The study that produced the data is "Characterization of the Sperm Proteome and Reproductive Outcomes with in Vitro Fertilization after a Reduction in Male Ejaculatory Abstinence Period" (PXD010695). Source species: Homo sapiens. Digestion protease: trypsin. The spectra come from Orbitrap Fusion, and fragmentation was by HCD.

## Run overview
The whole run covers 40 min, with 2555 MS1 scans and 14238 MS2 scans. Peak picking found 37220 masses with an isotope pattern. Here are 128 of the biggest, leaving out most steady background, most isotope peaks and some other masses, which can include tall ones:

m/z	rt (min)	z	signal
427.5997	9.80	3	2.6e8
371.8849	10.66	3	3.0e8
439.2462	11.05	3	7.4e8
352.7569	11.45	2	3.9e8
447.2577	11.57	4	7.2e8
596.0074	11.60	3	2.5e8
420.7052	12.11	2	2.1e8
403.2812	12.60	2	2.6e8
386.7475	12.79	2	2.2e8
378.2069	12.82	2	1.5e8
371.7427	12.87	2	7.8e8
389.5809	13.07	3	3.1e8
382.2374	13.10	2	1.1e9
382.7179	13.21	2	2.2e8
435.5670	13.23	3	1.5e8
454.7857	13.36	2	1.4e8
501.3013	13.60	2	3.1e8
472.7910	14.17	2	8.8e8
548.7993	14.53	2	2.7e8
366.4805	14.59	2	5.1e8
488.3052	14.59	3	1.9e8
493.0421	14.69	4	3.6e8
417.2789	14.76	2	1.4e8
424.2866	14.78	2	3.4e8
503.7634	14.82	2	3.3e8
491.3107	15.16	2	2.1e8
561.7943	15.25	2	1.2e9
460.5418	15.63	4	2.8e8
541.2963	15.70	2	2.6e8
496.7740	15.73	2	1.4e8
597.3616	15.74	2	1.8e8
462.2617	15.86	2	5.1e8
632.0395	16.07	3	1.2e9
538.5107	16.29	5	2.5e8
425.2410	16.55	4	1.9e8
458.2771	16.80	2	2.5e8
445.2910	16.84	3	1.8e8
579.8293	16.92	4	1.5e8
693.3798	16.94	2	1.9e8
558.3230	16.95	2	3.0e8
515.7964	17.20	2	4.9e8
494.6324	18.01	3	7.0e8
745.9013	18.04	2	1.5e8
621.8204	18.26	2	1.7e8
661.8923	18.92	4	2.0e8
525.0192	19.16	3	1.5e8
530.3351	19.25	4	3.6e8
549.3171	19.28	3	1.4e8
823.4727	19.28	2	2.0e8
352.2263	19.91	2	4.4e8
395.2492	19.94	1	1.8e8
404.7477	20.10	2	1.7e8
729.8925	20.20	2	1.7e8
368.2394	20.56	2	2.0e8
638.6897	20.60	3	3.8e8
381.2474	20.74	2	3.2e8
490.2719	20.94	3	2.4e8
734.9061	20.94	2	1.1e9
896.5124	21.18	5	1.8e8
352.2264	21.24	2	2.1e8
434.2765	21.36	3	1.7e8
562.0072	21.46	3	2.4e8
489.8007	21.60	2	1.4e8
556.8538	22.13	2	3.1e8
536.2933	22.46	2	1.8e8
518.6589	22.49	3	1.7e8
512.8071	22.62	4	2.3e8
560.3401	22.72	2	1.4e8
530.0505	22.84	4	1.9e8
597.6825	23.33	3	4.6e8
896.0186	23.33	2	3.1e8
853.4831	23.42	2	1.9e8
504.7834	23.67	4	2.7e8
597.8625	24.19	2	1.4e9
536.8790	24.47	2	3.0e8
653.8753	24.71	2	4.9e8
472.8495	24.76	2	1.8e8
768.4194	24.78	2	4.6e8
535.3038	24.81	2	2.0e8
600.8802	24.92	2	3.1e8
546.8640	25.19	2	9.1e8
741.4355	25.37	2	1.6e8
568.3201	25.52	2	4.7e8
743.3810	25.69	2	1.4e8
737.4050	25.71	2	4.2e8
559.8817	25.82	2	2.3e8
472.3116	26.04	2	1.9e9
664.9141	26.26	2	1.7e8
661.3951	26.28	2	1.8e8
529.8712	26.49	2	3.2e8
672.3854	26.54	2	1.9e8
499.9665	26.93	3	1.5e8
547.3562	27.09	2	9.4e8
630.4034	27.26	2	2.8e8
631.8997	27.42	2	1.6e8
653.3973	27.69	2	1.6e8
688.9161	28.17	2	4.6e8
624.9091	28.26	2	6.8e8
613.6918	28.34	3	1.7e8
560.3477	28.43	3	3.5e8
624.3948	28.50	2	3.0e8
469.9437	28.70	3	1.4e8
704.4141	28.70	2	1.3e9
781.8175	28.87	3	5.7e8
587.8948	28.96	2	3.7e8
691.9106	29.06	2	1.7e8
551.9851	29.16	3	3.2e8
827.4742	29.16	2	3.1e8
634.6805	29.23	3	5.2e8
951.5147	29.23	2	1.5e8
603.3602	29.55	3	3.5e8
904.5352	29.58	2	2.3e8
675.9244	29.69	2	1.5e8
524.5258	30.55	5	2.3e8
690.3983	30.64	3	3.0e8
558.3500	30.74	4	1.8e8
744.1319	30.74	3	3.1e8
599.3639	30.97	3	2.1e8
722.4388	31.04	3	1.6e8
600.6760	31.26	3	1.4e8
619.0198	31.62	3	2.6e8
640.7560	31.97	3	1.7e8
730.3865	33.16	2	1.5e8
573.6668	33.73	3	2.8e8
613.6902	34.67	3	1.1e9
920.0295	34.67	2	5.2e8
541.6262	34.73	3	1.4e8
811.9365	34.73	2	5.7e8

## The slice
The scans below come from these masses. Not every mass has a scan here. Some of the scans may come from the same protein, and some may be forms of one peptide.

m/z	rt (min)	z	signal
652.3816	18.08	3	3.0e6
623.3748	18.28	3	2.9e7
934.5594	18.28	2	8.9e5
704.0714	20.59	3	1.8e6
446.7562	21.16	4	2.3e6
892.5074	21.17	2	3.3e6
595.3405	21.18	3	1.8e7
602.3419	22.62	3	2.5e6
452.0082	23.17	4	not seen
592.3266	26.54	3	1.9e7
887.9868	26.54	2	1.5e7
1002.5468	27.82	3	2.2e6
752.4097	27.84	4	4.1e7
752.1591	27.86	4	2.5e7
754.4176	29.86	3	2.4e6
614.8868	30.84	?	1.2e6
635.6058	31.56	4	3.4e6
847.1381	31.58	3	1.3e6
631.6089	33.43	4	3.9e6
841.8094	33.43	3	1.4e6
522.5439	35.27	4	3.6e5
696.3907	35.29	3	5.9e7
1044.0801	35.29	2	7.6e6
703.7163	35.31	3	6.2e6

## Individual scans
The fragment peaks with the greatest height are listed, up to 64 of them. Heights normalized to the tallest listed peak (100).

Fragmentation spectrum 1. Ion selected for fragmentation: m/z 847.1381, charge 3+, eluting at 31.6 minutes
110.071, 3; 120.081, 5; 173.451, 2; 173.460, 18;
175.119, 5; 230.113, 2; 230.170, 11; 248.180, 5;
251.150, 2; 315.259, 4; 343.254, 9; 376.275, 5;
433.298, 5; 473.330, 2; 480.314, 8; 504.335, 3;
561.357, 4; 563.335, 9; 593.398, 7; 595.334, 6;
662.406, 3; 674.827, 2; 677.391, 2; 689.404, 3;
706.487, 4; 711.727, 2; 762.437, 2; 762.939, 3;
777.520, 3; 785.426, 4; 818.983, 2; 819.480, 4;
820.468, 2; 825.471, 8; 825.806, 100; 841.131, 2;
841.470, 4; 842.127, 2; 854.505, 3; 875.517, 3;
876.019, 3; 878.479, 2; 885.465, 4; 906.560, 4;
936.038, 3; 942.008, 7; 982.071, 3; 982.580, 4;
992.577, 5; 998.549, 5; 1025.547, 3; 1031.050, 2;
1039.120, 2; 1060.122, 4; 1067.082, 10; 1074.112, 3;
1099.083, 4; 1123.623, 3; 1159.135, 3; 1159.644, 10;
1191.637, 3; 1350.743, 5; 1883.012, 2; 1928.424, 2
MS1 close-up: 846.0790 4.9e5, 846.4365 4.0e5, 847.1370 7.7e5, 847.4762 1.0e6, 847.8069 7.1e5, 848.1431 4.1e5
Rank 1: (+229.16)-LHLLAESEIDK(+229.16)YLYAM(+15.99)R (prob. 0.99)
Protein: Isoform 3 of Hexokinase-1 (HK1, P19367-3)
Ions assigned: imm H at 110.07, y1 at 175.12, cleaved tag at 230.17, a1 at 315.26, b1 at 343.25, b2 at 480.31, y7-CH4SO^2 at 563.34, b3 at 593.40, y7^2 at 595.33, b4 at 706.49, b5 at 777.52, p-CH4SO^3 at 825.81, p-H2O^3 at 841.13, p-NH3^3 at 841.47, b11^2 at 854.51, b6 at 906.56, b12^2 at 936.04, b13^2 at 992.58, y16-CH4SO^2 at 1067.08, b14^2 at 1074.11, y16^2 at 1099.08, b10 at 1350.74, y14-CH4SO at 1883.01

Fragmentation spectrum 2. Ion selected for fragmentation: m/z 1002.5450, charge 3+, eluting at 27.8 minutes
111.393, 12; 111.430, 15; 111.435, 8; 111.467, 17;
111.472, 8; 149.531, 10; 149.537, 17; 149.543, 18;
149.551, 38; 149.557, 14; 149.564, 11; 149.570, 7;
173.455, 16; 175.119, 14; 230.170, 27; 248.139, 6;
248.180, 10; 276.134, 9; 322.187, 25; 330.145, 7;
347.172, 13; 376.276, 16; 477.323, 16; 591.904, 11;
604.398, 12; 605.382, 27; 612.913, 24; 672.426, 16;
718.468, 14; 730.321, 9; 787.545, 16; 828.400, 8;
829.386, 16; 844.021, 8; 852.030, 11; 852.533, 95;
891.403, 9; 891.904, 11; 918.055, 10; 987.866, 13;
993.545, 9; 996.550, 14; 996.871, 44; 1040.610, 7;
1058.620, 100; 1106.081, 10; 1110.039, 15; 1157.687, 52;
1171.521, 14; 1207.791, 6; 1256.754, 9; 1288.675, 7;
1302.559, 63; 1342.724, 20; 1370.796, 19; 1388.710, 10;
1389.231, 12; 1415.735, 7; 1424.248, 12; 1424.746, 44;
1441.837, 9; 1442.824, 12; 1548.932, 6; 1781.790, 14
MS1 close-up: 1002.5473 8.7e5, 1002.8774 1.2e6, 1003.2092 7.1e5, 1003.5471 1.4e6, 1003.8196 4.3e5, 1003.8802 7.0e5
Rank 1: (+229.16)-SLK(+229.16)PLARPPGLDMPFC(+57.02)NTTEFR (prob. 0.90)
Protein: Stabilizer of axonemal microtubules 1 (SAXO1, Q8IYX7)
Ions assigned: y1 at 175.12, cleaved tag at 230.17, y2 at 322.19, b7-NH3^2 at 604.40, b7^2 at 612.91, b3 at 787.55, b12-NH3^2 at 844.02, b12^2 at 852.53, y15^2 at 891.40, y15^2 M+1 at 891.90, b13^2 at 918.06, p-NH3^3 at 996.87, y19^2 at 1110.04, y9 at 1171.52, b7-NH3 at 1207.79, y20^2 at 1288.68, y10 at 1302.56, b20^2 at 1342.72, y15 at 1781.79

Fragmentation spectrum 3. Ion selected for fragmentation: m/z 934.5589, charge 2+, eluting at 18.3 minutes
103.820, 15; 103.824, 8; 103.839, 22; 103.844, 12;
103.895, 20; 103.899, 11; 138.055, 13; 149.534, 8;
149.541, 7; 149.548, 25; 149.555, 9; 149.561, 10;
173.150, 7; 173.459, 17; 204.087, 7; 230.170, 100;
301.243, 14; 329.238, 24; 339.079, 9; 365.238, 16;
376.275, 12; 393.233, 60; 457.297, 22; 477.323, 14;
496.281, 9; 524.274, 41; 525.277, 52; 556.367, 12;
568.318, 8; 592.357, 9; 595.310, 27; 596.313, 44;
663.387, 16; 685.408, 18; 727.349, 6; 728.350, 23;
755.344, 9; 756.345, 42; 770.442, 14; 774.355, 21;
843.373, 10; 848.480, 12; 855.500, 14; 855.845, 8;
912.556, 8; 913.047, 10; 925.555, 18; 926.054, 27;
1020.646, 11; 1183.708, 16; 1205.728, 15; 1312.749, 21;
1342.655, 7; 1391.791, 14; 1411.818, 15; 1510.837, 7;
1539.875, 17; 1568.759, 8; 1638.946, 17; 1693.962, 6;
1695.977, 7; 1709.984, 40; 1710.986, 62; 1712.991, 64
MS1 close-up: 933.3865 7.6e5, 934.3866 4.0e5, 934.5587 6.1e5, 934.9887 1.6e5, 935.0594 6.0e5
Rank 1: (+229.16)-VQVEYK(+229.16)GETK(+229.16) (prob. 0.99)
Protein: Heat shock-related 70 kDa protein 2 (HSPA2, P54652) (or a close relative)
Ions assigned: cleaved tag at 230.17, a1 at 301.24, b1 at 329.24, y1 at 376.28, b2 at 457.30, y2 at 477.32, b3 at 556.37, y6^2 at 592.36, y4 at 663.39, b4 at 685.41, y9^2 at 770.44, p-H2O^2 at 925.56, p-H2O^2 M+1 at 926.05, y5 at 1020.65, y6 at 1183.71, b6 at 1205.73, y7 at 1312.75, b8 at 1391.79, y8 at 1411.82, y9 at 1539.88

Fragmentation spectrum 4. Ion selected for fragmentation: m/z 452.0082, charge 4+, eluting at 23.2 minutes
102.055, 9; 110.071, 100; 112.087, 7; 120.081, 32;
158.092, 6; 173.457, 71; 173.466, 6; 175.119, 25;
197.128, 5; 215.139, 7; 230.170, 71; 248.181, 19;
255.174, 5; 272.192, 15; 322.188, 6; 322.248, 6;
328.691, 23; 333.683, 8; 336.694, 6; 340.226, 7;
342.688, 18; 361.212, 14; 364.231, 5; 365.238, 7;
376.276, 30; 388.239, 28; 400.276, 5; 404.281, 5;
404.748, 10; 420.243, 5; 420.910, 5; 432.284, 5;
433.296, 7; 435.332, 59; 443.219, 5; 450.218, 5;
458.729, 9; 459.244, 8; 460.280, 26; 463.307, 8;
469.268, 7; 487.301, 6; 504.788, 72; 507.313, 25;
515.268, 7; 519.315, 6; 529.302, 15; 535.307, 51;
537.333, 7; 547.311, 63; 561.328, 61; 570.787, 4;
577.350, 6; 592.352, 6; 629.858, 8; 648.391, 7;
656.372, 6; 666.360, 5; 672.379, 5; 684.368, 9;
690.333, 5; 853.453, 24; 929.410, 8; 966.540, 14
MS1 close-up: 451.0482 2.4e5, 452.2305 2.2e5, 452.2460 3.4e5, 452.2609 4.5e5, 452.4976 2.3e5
Rank 1: (+229.16)-MVSHLAEEFK(+229.16)R (prob. 0.98)
Protein: Heat shock-related 70 kDa protein 2 (HSPA2, P54652)
Ions assigned: imm E at 102.06, imm H at 110.07, imm R-NH3 at 112.09, imm F at 120.08, y1-NH3 at 158.09, y1 at 175.12, cleaved tag at 230.17, internal HLA at 322.19, b4-H2O^2 at 333.68, y3^2 at 340.23, b4^2 at 342.69, b1 at 361.21, y4^2 at 404.75, y8^3 at 420.24, a2 at 432.28, b2 at 460.28, y5^2 at 469.27, y6^2 at 504.79, a3 at 519.32, b3-H2O at 529.30, b3 at 547.31, y7^2 at 561.33, y8^2 at 629.86, a4 at 656.37, b4-H2O at 666.36, b4 at 684.37

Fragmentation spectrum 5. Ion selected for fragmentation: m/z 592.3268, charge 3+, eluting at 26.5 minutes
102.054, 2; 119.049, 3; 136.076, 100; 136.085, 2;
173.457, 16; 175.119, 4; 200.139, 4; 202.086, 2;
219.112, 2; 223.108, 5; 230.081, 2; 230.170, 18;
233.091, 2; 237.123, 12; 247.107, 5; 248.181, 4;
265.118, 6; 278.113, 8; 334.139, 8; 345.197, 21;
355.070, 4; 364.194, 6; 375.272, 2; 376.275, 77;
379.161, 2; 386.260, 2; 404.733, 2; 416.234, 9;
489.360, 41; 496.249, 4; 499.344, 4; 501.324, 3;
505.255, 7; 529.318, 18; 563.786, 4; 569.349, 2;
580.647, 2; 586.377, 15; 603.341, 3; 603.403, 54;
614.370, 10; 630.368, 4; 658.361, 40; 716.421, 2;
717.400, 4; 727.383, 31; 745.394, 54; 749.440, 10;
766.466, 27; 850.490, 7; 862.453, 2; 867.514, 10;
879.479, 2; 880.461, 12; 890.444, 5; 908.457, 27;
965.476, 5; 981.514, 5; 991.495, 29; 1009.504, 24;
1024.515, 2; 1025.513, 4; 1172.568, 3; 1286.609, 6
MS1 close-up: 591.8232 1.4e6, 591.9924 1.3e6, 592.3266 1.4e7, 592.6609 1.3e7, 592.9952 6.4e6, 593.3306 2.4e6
Rank 1: (+229.16)-N(+0.98)ALESYTYNIK(+229.16) (prob. 0.99)
Protein: Heat shock-related 70 kDa protein 2 (HSPA2, P54652)
Ions assigned: imm E at 102.05, imm Y at 136.08, cleaved tag at 230.17, internal YT-CO at 237.12, internal YT-H2O at 247.11, internal YT at 265.12, internal YN at 278.11, b1 at 345.20, y1 at 376.28, internal TYN at 379.16, b2 at 416.23, y2 at 489.36, a3 at 501.32, b3 at 529.32, y3-NH3 at 586.38, y3 at 603.40, a4 at 630.37, b4 at 658.36, a5 at 717.40, b5-H2O at 727.38, b5 at 745.39, y4-NH3 at 749.44, y4 at 766.47, y5-NH3 at 850.49, y5 at 867.51, a6 at 880.46, b6-H2O at 890.44, b6 at 908.46, a7 at 981.51, b7-H2O at 991.50, b7 at 1009.50, b8 at 1172.57, b9 at 1286.61

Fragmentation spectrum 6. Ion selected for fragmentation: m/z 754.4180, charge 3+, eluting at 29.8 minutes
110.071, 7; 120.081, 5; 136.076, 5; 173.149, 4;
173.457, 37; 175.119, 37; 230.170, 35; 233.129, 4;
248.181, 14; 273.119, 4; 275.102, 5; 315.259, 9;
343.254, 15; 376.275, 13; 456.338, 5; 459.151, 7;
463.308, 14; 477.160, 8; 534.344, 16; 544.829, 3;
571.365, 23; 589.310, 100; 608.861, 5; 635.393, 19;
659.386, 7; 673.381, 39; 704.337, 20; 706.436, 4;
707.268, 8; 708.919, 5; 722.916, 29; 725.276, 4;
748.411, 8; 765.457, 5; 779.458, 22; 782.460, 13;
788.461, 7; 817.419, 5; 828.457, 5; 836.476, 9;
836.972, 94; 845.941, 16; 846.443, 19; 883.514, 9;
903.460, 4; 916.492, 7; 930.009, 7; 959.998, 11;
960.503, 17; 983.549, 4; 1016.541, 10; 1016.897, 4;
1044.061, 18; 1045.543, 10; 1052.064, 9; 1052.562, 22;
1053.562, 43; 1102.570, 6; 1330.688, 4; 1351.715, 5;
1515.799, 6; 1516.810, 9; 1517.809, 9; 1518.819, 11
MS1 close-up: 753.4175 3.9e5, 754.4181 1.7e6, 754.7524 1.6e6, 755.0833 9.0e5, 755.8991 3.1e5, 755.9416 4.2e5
Rank 1: (+229.16)-ILDK(+229.16)C(+57.02)QEVIN(+0.98)WLDR (prob. 0.99)
Protein: Heat shock-related 70 kDa protein 2 (HSPA2, P54652)
Ions assigned: y1 at 175.12, cleaved tag at 230.17, y2-NH3 at 273.12, a1 at 315.26, b1 at 343.25, b2 at 456.34, b5^2 at 544.83, b3 at 571.37, y4 at 589.31, b6^2 at 608.86, b7^2 at 673.38, y5 at 704.34, b8^2 at 722.92, p-H2O^3 at 748.41, b9^2 at 779.46, y6 at 817.42, b10-NH3^2 at 828.46, b10^2 at 836.97, y11^2 at 845.94, y11^2 M+1 at 846.44, y12^2 at 903.46, y7 at 916.49, b11^2 at 930.01, y13^2 at 960.00, y13^2 M+1 at 960.50, b13^2 at 1044.06

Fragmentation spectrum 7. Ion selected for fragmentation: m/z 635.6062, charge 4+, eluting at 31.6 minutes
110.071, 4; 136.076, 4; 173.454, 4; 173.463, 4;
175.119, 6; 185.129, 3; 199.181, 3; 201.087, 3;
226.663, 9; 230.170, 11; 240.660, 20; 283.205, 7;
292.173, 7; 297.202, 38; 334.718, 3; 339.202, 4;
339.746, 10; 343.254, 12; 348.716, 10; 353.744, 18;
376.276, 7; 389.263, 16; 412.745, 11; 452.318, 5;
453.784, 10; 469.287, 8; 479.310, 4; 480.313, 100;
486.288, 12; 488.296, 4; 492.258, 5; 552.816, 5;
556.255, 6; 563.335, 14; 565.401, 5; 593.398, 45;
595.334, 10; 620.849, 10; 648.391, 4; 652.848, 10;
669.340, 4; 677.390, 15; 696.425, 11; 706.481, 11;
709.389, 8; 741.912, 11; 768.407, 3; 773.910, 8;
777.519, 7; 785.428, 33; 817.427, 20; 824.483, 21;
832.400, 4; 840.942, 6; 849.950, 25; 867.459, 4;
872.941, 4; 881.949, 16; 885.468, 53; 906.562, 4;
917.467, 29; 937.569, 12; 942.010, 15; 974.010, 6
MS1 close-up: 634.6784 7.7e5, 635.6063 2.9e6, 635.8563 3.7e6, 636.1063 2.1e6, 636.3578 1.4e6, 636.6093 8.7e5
Same neutral mass as scan 1, in a different charge state and at about the same time. Shared peaks include scan 1's b1, b2, b3, b4, b5, b6, y1 and y7^2.
Rank 1: (+229.16)-LHLLAESEIDK(+229.16)YLYAM(+15.99)R (prob. 0.99)
Protein: Isoform 3 of Hexokinase-1 (HK1, P19367-3)
Ions assigned: imm H at 110.07, imm Y at 136.08, y1 at 175.12, internal LA at 185.13, internal AE at 201.09, cleaved tag at 230.17, b2^2 at 240.66, b3^2 at 297.20, b1 at 343.25, b4^2 at 353.74, b5^2 at 389.26, a2 at 452.32, b6^2 at 453.78, b2 at 480.31, b7-H2O^2 at 488.30, y4-CH4SO at 492.26, b8-H2O^2 at 552.82, y4 at 556.26, y7-CH4SO^2 at 563.34, a3 at 565.40, b3 at 593.40, y7^2 at 595.33, y8-CH4SO^2 at 620.85, y8^2 at 652.85, y5 at 669.34, y9-CH4SO^2 at 677.39, b4 at 706.48, y9^2 at 709.39, y10-CH4SO^2 at 741.91, y6-CH4SO at 768.41, y10^2 at 773.91, b5 at 777.52, y11-CH4SO^2 at 785.43, y11^2 at 817.43, y6 at 832.40, y12-CH4SO^2 at 849.95, y12-H2O^2 at 872.94, y12^2 at 881.95, y13-CH4SO^2 at 885.47, b6 at 906.56, y13^2 at 917.47, y14-CH4SO^2 at 942.01, y14^2 at 974.01

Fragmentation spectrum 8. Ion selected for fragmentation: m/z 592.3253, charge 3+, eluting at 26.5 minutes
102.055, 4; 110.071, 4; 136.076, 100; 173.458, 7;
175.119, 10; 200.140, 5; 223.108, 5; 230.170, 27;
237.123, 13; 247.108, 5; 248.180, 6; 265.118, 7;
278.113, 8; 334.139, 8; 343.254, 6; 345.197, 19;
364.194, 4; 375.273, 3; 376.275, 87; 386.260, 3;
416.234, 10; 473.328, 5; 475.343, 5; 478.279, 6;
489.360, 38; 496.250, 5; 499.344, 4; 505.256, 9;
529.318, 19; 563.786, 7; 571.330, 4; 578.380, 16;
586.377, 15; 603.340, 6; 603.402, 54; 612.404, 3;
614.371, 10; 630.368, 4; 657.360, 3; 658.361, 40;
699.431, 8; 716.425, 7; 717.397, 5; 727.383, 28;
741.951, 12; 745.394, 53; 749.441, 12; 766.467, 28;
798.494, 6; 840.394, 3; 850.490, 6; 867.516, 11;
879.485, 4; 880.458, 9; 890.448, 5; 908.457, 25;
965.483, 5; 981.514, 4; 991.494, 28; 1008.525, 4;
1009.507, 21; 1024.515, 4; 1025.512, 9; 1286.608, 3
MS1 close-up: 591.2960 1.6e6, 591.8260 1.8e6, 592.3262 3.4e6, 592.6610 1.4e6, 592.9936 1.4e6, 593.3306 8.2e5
Same precursor as scan 5 and at about the same time. The peaks in common include scan 5's b6, b7, b9, y1, y2, y3, y4 and y5.
Rank 1: (+229.16)-N(+0.98)ALESYTYNIK(+229.16) (prob. 0.99)
Protein: Heat shock-related 70 kDa protein 2 (HSPA2, P54652)
Ions assigned: imm E at 102.06, imm Y at 136.08, cleaved tag at 230.17, internal YT-CO at 237.12, internal YT-H2O at 247.11, internal YT at 265.12, internal YN at 278.11, b1 at 345.20, y1 at 376.28, b2 at 416.23, y2 at 489.36, b3 at 529.32, y3-NH3 at 586.38, y3 at 603.40, a4 at 630.37, b4 at 658.36, a5 at 717.40, b5-H2O at 727.38, b5 at 745.39, y4-NH3 at 749.44, y4 at 766.47, y5-NH3 at 850.49, y5 at 867.52, a6 at 880.46, b6-H2O at 890.45, b6 at 908.46, a7 at 981.51, b7-H2O at 991.49, b7 at 1009.51, b9 at 1286.61

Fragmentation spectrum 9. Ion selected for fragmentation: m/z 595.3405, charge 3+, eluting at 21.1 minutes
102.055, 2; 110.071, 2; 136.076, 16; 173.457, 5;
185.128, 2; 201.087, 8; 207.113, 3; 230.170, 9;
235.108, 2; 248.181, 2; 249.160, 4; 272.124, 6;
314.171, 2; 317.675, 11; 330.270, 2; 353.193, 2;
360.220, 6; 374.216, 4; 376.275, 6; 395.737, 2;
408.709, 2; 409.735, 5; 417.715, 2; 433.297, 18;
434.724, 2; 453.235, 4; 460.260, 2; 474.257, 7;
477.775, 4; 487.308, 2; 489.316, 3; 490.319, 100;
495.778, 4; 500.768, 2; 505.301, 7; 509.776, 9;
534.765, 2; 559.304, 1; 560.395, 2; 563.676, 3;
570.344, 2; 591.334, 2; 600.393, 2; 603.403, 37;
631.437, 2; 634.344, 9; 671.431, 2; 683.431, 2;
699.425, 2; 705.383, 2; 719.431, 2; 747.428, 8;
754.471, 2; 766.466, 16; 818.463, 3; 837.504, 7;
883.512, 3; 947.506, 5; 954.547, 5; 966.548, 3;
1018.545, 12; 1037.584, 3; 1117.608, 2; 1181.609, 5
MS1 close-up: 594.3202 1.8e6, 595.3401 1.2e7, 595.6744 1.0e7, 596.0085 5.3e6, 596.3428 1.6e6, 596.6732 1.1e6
Rank 1: M(+15.99)K(+229.16)EIAEAYLGGK(+229.16) (prob. 0.99)
Protein: Heat shock-related 70 kDa protein 2 (HSPA2, P54652)
Ions assigned: imm E at 102.06, imm Y at 136.08, internal IA at 185.13, internal AE at 201.09, internal AY-CO at 207.11, cleaved tag at 230.17, internal AY at 235.11, internal AEA at 272.12, internal EIA at 314.17, b3^2 at 317.68, b4^2 at 374.22, y1 at 376.28, b5^2 at 409.74, y2 at 433.30, b6^2 at 474.26, internal K(+229.16)E at 487.31, y3 at 490.32, b7-H2O^2 at 500.77, b2 at 505.30, b7^2 at 509.78, b3-CH4SO at 570.34, internal K(+229.16)EI at 600.39, y4 at 603.40, b3 at 634.34, internal K(+229.16)EIA at 671.43, b4-CH4SO at 683.43, a4 at 719.43, b4 at 747.43, b5-CH4SO at 754.47, y5 at 766.47, b5 at 818.46, y6 at 837.50, b6-CH4SO at 883.51, b6 at 947.51, b7-CH4SO at 954.55, y7 at 966.55, b7 at 1018.55, y8 at 1037.58, b8-CH4SO at 1117.61, b8 at 1181.61

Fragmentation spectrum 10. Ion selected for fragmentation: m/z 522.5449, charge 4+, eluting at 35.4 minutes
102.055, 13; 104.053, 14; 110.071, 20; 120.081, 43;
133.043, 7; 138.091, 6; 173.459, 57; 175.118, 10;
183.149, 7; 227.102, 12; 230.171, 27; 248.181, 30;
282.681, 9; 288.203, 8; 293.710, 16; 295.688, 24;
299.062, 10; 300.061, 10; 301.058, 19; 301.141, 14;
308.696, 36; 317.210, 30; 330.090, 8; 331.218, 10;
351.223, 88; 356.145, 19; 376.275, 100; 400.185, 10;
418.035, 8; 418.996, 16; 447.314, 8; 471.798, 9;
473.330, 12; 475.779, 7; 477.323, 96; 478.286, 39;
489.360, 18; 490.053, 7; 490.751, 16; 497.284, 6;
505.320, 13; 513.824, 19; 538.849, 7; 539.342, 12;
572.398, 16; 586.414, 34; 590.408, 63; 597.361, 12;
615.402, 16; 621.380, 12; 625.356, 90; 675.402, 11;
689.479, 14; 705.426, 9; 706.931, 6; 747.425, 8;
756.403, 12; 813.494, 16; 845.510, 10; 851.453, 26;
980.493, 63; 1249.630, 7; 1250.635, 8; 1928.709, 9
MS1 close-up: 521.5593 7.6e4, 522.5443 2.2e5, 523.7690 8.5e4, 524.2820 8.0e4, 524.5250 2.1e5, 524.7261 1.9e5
Rank 1: (+229.16)-TFFPEEISSMVLTK(+229.16) (prob. 0.99)
Protein: Heat shock-related 70 kDa protein 2 (HSPA2, P54652)
Ions assigned: imm E at 102.06, imm M at 104.05, imm F at 120.08, internal PE at 227.10, cleaved tag at 230.17, b1 at 331.22, internal PEE at 356.15, y1 at 376.28, y2 at 477.32, b2 at 478.29, y3-H2O at 572.40, y3 at 590.41, a3 at 597.36, b3 at 625.36, y4 at 689.48, b5 at 851.45, b6 at 980.49, b9-H2O at 1249.63, b9-H2O M+1 at 1250.64

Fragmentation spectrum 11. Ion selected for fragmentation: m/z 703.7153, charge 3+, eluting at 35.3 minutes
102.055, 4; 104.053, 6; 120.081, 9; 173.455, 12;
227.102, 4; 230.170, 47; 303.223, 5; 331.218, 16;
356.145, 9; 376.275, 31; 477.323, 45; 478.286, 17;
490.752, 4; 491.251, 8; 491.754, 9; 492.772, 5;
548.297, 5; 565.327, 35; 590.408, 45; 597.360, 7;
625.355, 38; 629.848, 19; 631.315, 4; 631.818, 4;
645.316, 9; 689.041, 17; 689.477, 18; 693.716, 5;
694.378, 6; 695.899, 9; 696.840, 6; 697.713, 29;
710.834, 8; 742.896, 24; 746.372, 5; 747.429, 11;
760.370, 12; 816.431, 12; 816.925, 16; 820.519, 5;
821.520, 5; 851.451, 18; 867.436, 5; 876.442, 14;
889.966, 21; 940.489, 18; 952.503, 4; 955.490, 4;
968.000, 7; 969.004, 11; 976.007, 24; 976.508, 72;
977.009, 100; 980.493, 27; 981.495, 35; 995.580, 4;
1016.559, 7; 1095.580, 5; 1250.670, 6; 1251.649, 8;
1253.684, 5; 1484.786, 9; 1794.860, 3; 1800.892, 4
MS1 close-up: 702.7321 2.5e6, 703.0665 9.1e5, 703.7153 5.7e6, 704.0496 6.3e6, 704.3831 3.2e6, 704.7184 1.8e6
Rank 1: unknown

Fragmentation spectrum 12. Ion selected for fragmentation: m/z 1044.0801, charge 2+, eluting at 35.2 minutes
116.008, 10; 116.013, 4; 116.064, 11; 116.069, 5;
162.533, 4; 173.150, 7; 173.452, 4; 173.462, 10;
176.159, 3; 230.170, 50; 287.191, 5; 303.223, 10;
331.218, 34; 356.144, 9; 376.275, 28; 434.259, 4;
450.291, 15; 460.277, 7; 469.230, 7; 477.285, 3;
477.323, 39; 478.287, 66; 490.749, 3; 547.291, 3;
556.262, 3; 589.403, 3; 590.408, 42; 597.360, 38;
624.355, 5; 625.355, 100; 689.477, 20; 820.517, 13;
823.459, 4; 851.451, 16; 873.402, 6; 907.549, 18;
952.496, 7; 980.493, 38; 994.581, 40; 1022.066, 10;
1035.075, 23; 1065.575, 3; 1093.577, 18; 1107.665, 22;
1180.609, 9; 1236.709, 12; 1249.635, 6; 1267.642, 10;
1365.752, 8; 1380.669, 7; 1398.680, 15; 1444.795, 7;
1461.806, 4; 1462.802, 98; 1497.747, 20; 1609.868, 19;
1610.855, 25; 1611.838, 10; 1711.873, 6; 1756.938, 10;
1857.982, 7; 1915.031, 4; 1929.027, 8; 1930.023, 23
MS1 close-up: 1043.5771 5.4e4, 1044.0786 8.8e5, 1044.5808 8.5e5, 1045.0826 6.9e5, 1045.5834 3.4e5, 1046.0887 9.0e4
The same neutral mass as scan 10, at another charge and at about the same time. The peaks in common include scan 10's b2, b3, b5, b6, y1, y2, y3 and y4.
Rank 1: (+229.16)-TFFPEEISSMVLTK(+229.16) (prob. 0.99)
Protein: Heat shock-related 70 kDa protein 2 (HSPA2, P54652)
Ions assigned: cleaved tag at 230.17, a1 at 303.22, b1 at 331.22, internal PEE at 356.14, y1 at 376.28, a2 at 450.29, b2-H2O at 460.28, internal PEEI at 469.23, y2 at 477.32, b2 at 478.29, internal PEEIS at 556.26, y3 at 590.41, a3 at 597.36, b3 at 625.36, y4 at 689.48, y5 at 820.52, a5 at 823.46, b5 at 851.45, y6 at 907.55, a6 at 952.50, b6 at 980.49, y7 at 994.58, p-H2O^2 at 1035.08, a7 at 1065.58, b7 at 1093.58, y8 at 1107.67, b8 at 1180.61, y9 at 1236.71, b9-H2O at 1249.64, b9 at 1267.64, y10 at 1365.75, b10-H2O at 1380.67, b10 at 1398.68, y11-H2O at 1444.80, y11 at 1462.80, b11 at 1497.75, y12 at 1609.87, b13 at 1711.87, y13 at 1756.94

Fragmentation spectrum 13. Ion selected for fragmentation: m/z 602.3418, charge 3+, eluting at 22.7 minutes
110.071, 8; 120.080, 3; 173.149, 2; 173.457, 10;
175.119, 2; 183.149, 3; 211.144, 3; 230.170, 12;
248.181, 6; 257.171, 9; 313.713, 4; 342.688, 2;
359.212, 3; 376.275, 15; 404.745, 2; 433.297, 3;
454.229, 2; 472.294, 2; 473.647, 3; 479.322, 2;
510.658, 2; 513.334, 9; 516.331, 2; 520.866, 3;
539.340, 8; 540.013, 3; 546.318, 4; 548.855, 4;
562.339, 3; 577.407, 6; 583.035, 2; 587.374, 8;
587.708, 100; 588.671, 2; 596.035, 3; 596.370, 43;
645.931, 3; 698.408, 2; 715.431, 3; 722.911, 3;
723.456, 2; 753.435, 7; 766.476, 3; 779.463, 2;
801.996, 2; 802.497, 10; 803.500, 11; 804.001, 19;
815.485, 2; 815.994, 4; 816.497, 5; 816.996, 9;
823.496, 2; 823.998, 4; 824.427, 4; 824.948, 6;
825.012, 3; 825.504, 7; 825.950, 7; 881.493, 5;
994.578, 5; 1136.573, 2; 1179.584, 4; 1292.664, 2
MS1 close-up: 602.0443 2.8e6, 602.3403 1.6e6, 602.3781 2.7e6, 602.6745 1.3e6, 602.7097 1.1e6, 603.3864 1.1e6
The same neutral mass as scan 4, at another charge and at about the same time. Shared peaks include that scan's b4^2, y1 and y4^2.
Rank 1: (+229.16)-MVSHLAEEFK(+229.16)R (prob. 0.50)
Protein: Heat shock-related 70 kDa protein 2 (HSPA2, P54652), if the peptide is right
Ions assigned: imm H at 110.07, imm F at 120.08, y1 at 175.12, cleaved tag at 230.17, b4^2 at 342.69, y4^2 at 404.75, y10^2 at 722.91

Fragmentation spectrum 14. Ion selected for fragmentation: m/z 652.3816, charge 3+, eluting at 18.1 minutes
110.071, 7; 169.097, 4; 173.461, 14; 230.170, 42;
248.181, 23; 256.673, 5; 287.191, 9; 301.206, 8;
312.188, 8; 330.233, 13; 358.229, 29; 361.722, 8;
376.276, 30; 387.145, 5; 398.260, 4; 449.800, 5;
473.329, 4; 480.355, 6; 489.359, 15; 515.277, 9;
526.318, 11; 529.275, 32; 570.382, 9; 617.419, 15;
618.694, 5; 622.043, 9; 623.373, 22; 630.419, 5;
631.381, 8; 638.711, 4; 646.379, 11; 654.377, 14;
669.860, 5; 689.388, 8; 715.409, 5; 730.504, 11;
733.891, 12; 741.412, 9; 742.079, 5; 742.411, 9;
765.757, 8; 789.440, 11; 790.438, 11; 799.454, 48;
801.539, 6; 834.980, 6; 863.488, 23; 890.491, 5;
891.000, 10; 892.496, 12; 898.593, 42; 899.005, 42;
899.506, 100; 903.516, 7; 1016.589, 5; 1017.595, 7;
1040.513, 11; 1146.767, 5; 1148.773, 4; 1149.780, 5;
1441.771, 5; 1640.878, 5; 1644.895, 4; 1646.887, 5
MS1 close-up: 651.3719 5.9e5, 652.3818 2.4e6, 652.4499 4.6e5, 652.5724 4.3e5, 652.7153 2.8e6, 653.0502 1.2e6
Rank 1: (+229.16)-GAPAQSC(+57.02)RPALQIK(+229.16) (prob. 0.99)
Protein: Stabilizer of axonemal microtubules 1 (SAXO1, Q8IYX7)
Ions assigned: internal AP at 169.10, cleaved tag at 230.17, b1 at 287.19, a2 at 330.23, b2 at 358.23, y1 at 376.28, y6^2 at 449.80, y2 at 489.36, b4 at 526.32, b8^2 at 529.28, y3 at 617.42, p-H2O^3 at 646.38, b5 at 654.38, b11^2 at 669.86, y10^2 at 715.41, y4 at 730.50, b12^2 at 733.89, b6 at 741.41, y11-NH3^2 at 742.41, b13^2 at 790.44, y12^2 at 799.45, y5 at 801.54, y13^2 at 834.98, y6 at 898.59, b8-NH3 at 1040.51

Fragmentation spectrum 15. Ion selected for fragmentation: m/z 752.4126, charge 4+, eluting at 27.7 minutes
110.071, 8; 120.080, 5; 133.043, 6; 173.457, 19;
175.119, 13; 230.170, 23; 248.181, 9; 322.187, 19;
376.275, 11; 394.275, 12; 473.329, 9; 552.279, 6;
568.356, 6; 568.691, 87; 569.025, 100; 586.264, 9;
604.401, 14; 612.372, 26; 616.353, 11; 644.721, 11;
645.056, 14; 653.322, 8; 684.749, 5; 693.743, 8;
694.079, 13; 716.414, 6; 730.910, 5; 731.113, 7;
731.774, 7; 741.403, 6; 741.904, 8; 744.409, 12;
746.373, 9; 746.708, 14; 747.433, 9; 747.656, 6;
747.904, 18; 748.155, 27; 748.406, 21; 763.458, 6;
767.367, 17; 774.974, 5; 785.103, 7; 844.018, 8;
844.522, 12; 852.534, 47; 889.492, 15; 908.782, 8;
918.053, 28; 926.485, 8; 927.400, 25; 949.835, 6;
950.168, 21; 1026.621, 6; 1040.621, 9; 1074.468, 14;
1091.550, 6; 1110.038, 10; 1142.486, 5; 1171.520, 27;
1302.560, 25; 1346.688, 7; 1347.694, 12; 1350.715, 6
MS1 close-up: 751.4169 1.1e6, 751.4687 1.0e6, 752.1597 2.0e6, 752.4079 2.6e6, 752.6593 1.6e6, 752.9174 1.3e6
Rank 1: (+229.16)-SLK(+229.16)PLARPPGLDMPFC(+57.02)NTTEFR selected as M+1 (prob. 0.90)
Protein: Stabilizer of axonemal microtubules 1 (SAXO1, Q8IYX7)
Ions assigned: imm F at 120.08, imm C(cam) at 133.04, y1 at 175.12, cleaved tag at 230.17, y2 at 322.19, b3^2 at 394.28, y4 at 552.28, b12^3 at 568.69, b12^3 M+1 at 569.03, y9^2 at 586.26, b7-NH3^2 at 604.40, b13^3 at 612.37, b14^3 at 644.72, b14^3 M+1 at 645.06, y5 at 653.32, b15^3 at 693.74, b15^3 M+1 at 694.08, p-H2O^4 at 747.66, p-NH3^4 at 747.90, p-NH3^4 M+1 at 748.16, p-NH3^4 M+2 at 748.41, y6 at 767.37, b17^3 at 785.10, b12-NH3^2 at 844.02, b12-NH3^2 M+1 at 844.52, b12^2 at 852.53, b13^2 at 918.05, y7 at 927.40, y8 at 1074.47, y19^2 at 1110.04, y9 at 1171.52, y10 at 1302.56

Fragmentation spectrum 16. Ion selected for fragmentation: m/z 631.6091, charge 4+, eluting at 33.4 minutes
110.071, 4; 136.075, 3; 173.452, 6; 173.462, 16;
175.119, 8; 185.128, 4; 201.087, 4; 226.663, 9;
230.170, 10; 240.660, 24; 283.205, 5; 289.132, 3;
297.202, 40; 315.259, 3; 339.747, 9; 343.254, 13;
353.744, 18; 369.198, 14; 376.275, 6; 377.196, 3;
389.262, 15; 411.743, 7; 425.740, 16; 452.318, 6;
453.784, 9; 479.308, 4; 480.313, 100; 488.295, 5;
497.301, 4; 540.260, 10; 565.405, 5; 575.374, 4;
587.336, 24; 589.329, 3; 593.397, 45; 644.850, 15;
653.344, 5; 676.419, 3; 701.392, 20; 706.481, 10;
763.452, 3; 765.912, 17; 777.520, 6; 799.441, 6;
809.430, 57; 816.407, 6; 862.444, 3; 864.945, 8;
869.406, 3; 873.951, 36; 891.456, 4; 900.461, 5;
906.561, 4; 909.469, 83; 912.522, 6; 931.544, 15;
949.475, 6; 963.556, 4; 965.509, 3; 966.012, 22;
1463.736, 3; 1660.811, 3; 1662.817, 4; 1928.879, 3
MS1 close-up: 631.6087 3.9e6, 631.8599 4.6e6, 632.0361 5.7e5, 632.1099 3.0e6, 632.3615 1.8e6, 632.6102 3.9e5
Relative to scan 1, the neutral mass is about 15.99 Da lighter. The peaks in common include that scan's b1, b2, b3, b4, b5, b6 and y1. Moved by the same mass, divided by the ion's charge: scan 1's y7^2 to 587.34.
Rank 1: (+229.16)-LHLLAESEIDK(+229.16)YLYAMR (prob. 0.99)
Protein: Isoform 3 of Hexokinase-1 (HK1, P19367-3)
Ions assigned: imm H at 110.07, imm Y at 136.08, y1 at 175.12, internal LA at 185.13, internal AE at 201.09, cleaved tag at 230.17, b2^2 at 240.66, y2-NH3 at 289.13, b3^2 at 297.20, a1 at 315.26, b1 at 343.25, b4^2 at 353.74, y3 at 377.20, b5^2 at 389.26, a2 at 452.32, b6^2 at 453.78, b2 at 480.31, b7-H2O^2 at 488.30, b7^2 at 497.30, y4 at 540.26, a3 at 565.41, y7^2 at 587.34, b3 at 593.40, y8^2 at 644.85, y5 at 653.34, y9^2 at 701.39, b4 at 706.48, y10^2 at 765.91, b5 at 777.52, y11^2 at 809.43, y6 at 816.41, y12-H2O^2 at 864.95, y12^2 at 873.95, y13-H2O^2 at 900.46, b6 at 906.56, y13^2 at 909.47, y14^2 at 966.01

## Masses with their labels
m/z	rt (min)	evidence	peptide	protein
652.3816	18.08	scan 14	(+229.16)-GAPAQSC(+57.02)RPALQIK(+229.16)	SAXO1
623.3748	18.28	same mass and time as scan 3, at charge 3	(+229.16)-VQVEYK(+229.16)GETK(+229.16)	HSPA2 (or a close relative)
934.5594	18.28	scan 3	(+229.16)-VQVEYK(+229.16)GETK(+229.16)	HSPA2 (or a close relative)
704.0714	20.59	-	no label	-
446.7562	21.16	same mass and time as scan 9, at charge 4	M(+15.99)K(+229.16)EIAEAYLGGK(+229.16)	HSPA2
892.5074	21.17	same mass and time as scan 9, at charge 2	M(+15.99)K(+229.16)EIAEAYLGGK(+229.16)	HSPA2
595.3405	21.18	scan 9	M(+15.99)K(+229.16)EIAEAYLGGK(+229.16)	HSPA2
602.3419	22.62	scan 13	(+229.16)-MVSHLAEEFK(+229.16)R (uncertain)	HSPA2, if the peptide is right
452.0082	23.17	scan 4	(+229.16)-MVSHLAEEFK(+229.16)R	HSPA2
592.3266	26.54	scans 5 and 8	(+229.16)-N(+0.98)ALESYTYNIK(+229.16)	HSPA2
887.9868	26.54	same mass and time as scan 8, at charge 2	(+229.16)-N(+0.98)ALESYTYNIK(+229.16)	HSPA2
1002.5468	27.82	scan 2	(+229.16)-SLK(+229.16)PLARPPGLDMPFC(+57.02)NTTEFR	SAXO1
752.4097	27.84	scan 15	(+229.16)-SLK(+229.16)PLARPPGLDMPFC(+57.02)NTTEFR selected as M+1	SAXO1
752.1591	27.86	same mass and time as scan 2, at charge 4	(+229.16)-SLK(+229.16)PLARPPGLDMPFC(+57.02)NTTEFR	SAXO1
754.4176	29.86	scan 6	(+229.16)-ILDK(+229.16)C(+57.02)QEVIN(+0.98)WLDR	HSPA2
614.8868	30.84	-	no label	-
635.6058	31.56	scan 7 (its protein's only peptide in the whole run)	(+229.16)-LHLLAESEIDK(+229.16)YLYAM(+15.99)R	HK1 (rests on one peptide)
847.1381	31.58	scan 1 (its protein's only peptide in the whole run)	(+229.16)-LHLLAESEIDK(+229.16)YLYAM(+15.99)R	HK1 (rests on one peptide)
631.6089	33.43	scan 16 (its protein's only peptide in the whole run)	(+229.16)-LHLLAESEIDK(+229.16)YLYAMR	HK1 (rests on one peptide)
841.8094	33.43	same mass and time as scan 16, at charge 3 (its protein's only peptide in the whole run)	(+229.16)-LHLLAESEIDK(+229.16)YLYAMR	HK1 (rests on one peptide)
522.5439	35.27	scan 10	(+229.16)-TFFPEEISSMVLTK(+229.16)	HSPA2
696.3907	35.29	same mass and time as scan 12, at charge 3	(+229.16)-TFFPEEISSMVLTK(+229.16)	HSPA2
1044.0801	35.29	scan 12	(+229.16)-TFFPEEISSMVLTK(+229.16)	HSPA2
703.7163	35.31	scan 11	no label	-

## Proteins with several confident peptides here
- Scans 2, 14 and 15: 2 peptides of Stabilizer of axonemal microtubules 1 (SAXO1, Q8IYX7). These scans cover residues 254-275 and 316-329 of its 474 residues.
- Scans 3, 4, 5, 6, 8, 9, 10 and 12: 6 peptides of Heat shock-related 70 kDa protein 2 (HSPA2, P54652). These scans cover residues 104-139, 240-250, 543-553 and 573-586 of its 639 residues. 1 of the peptides could also come from a close relative. Scan 13 may belong here too.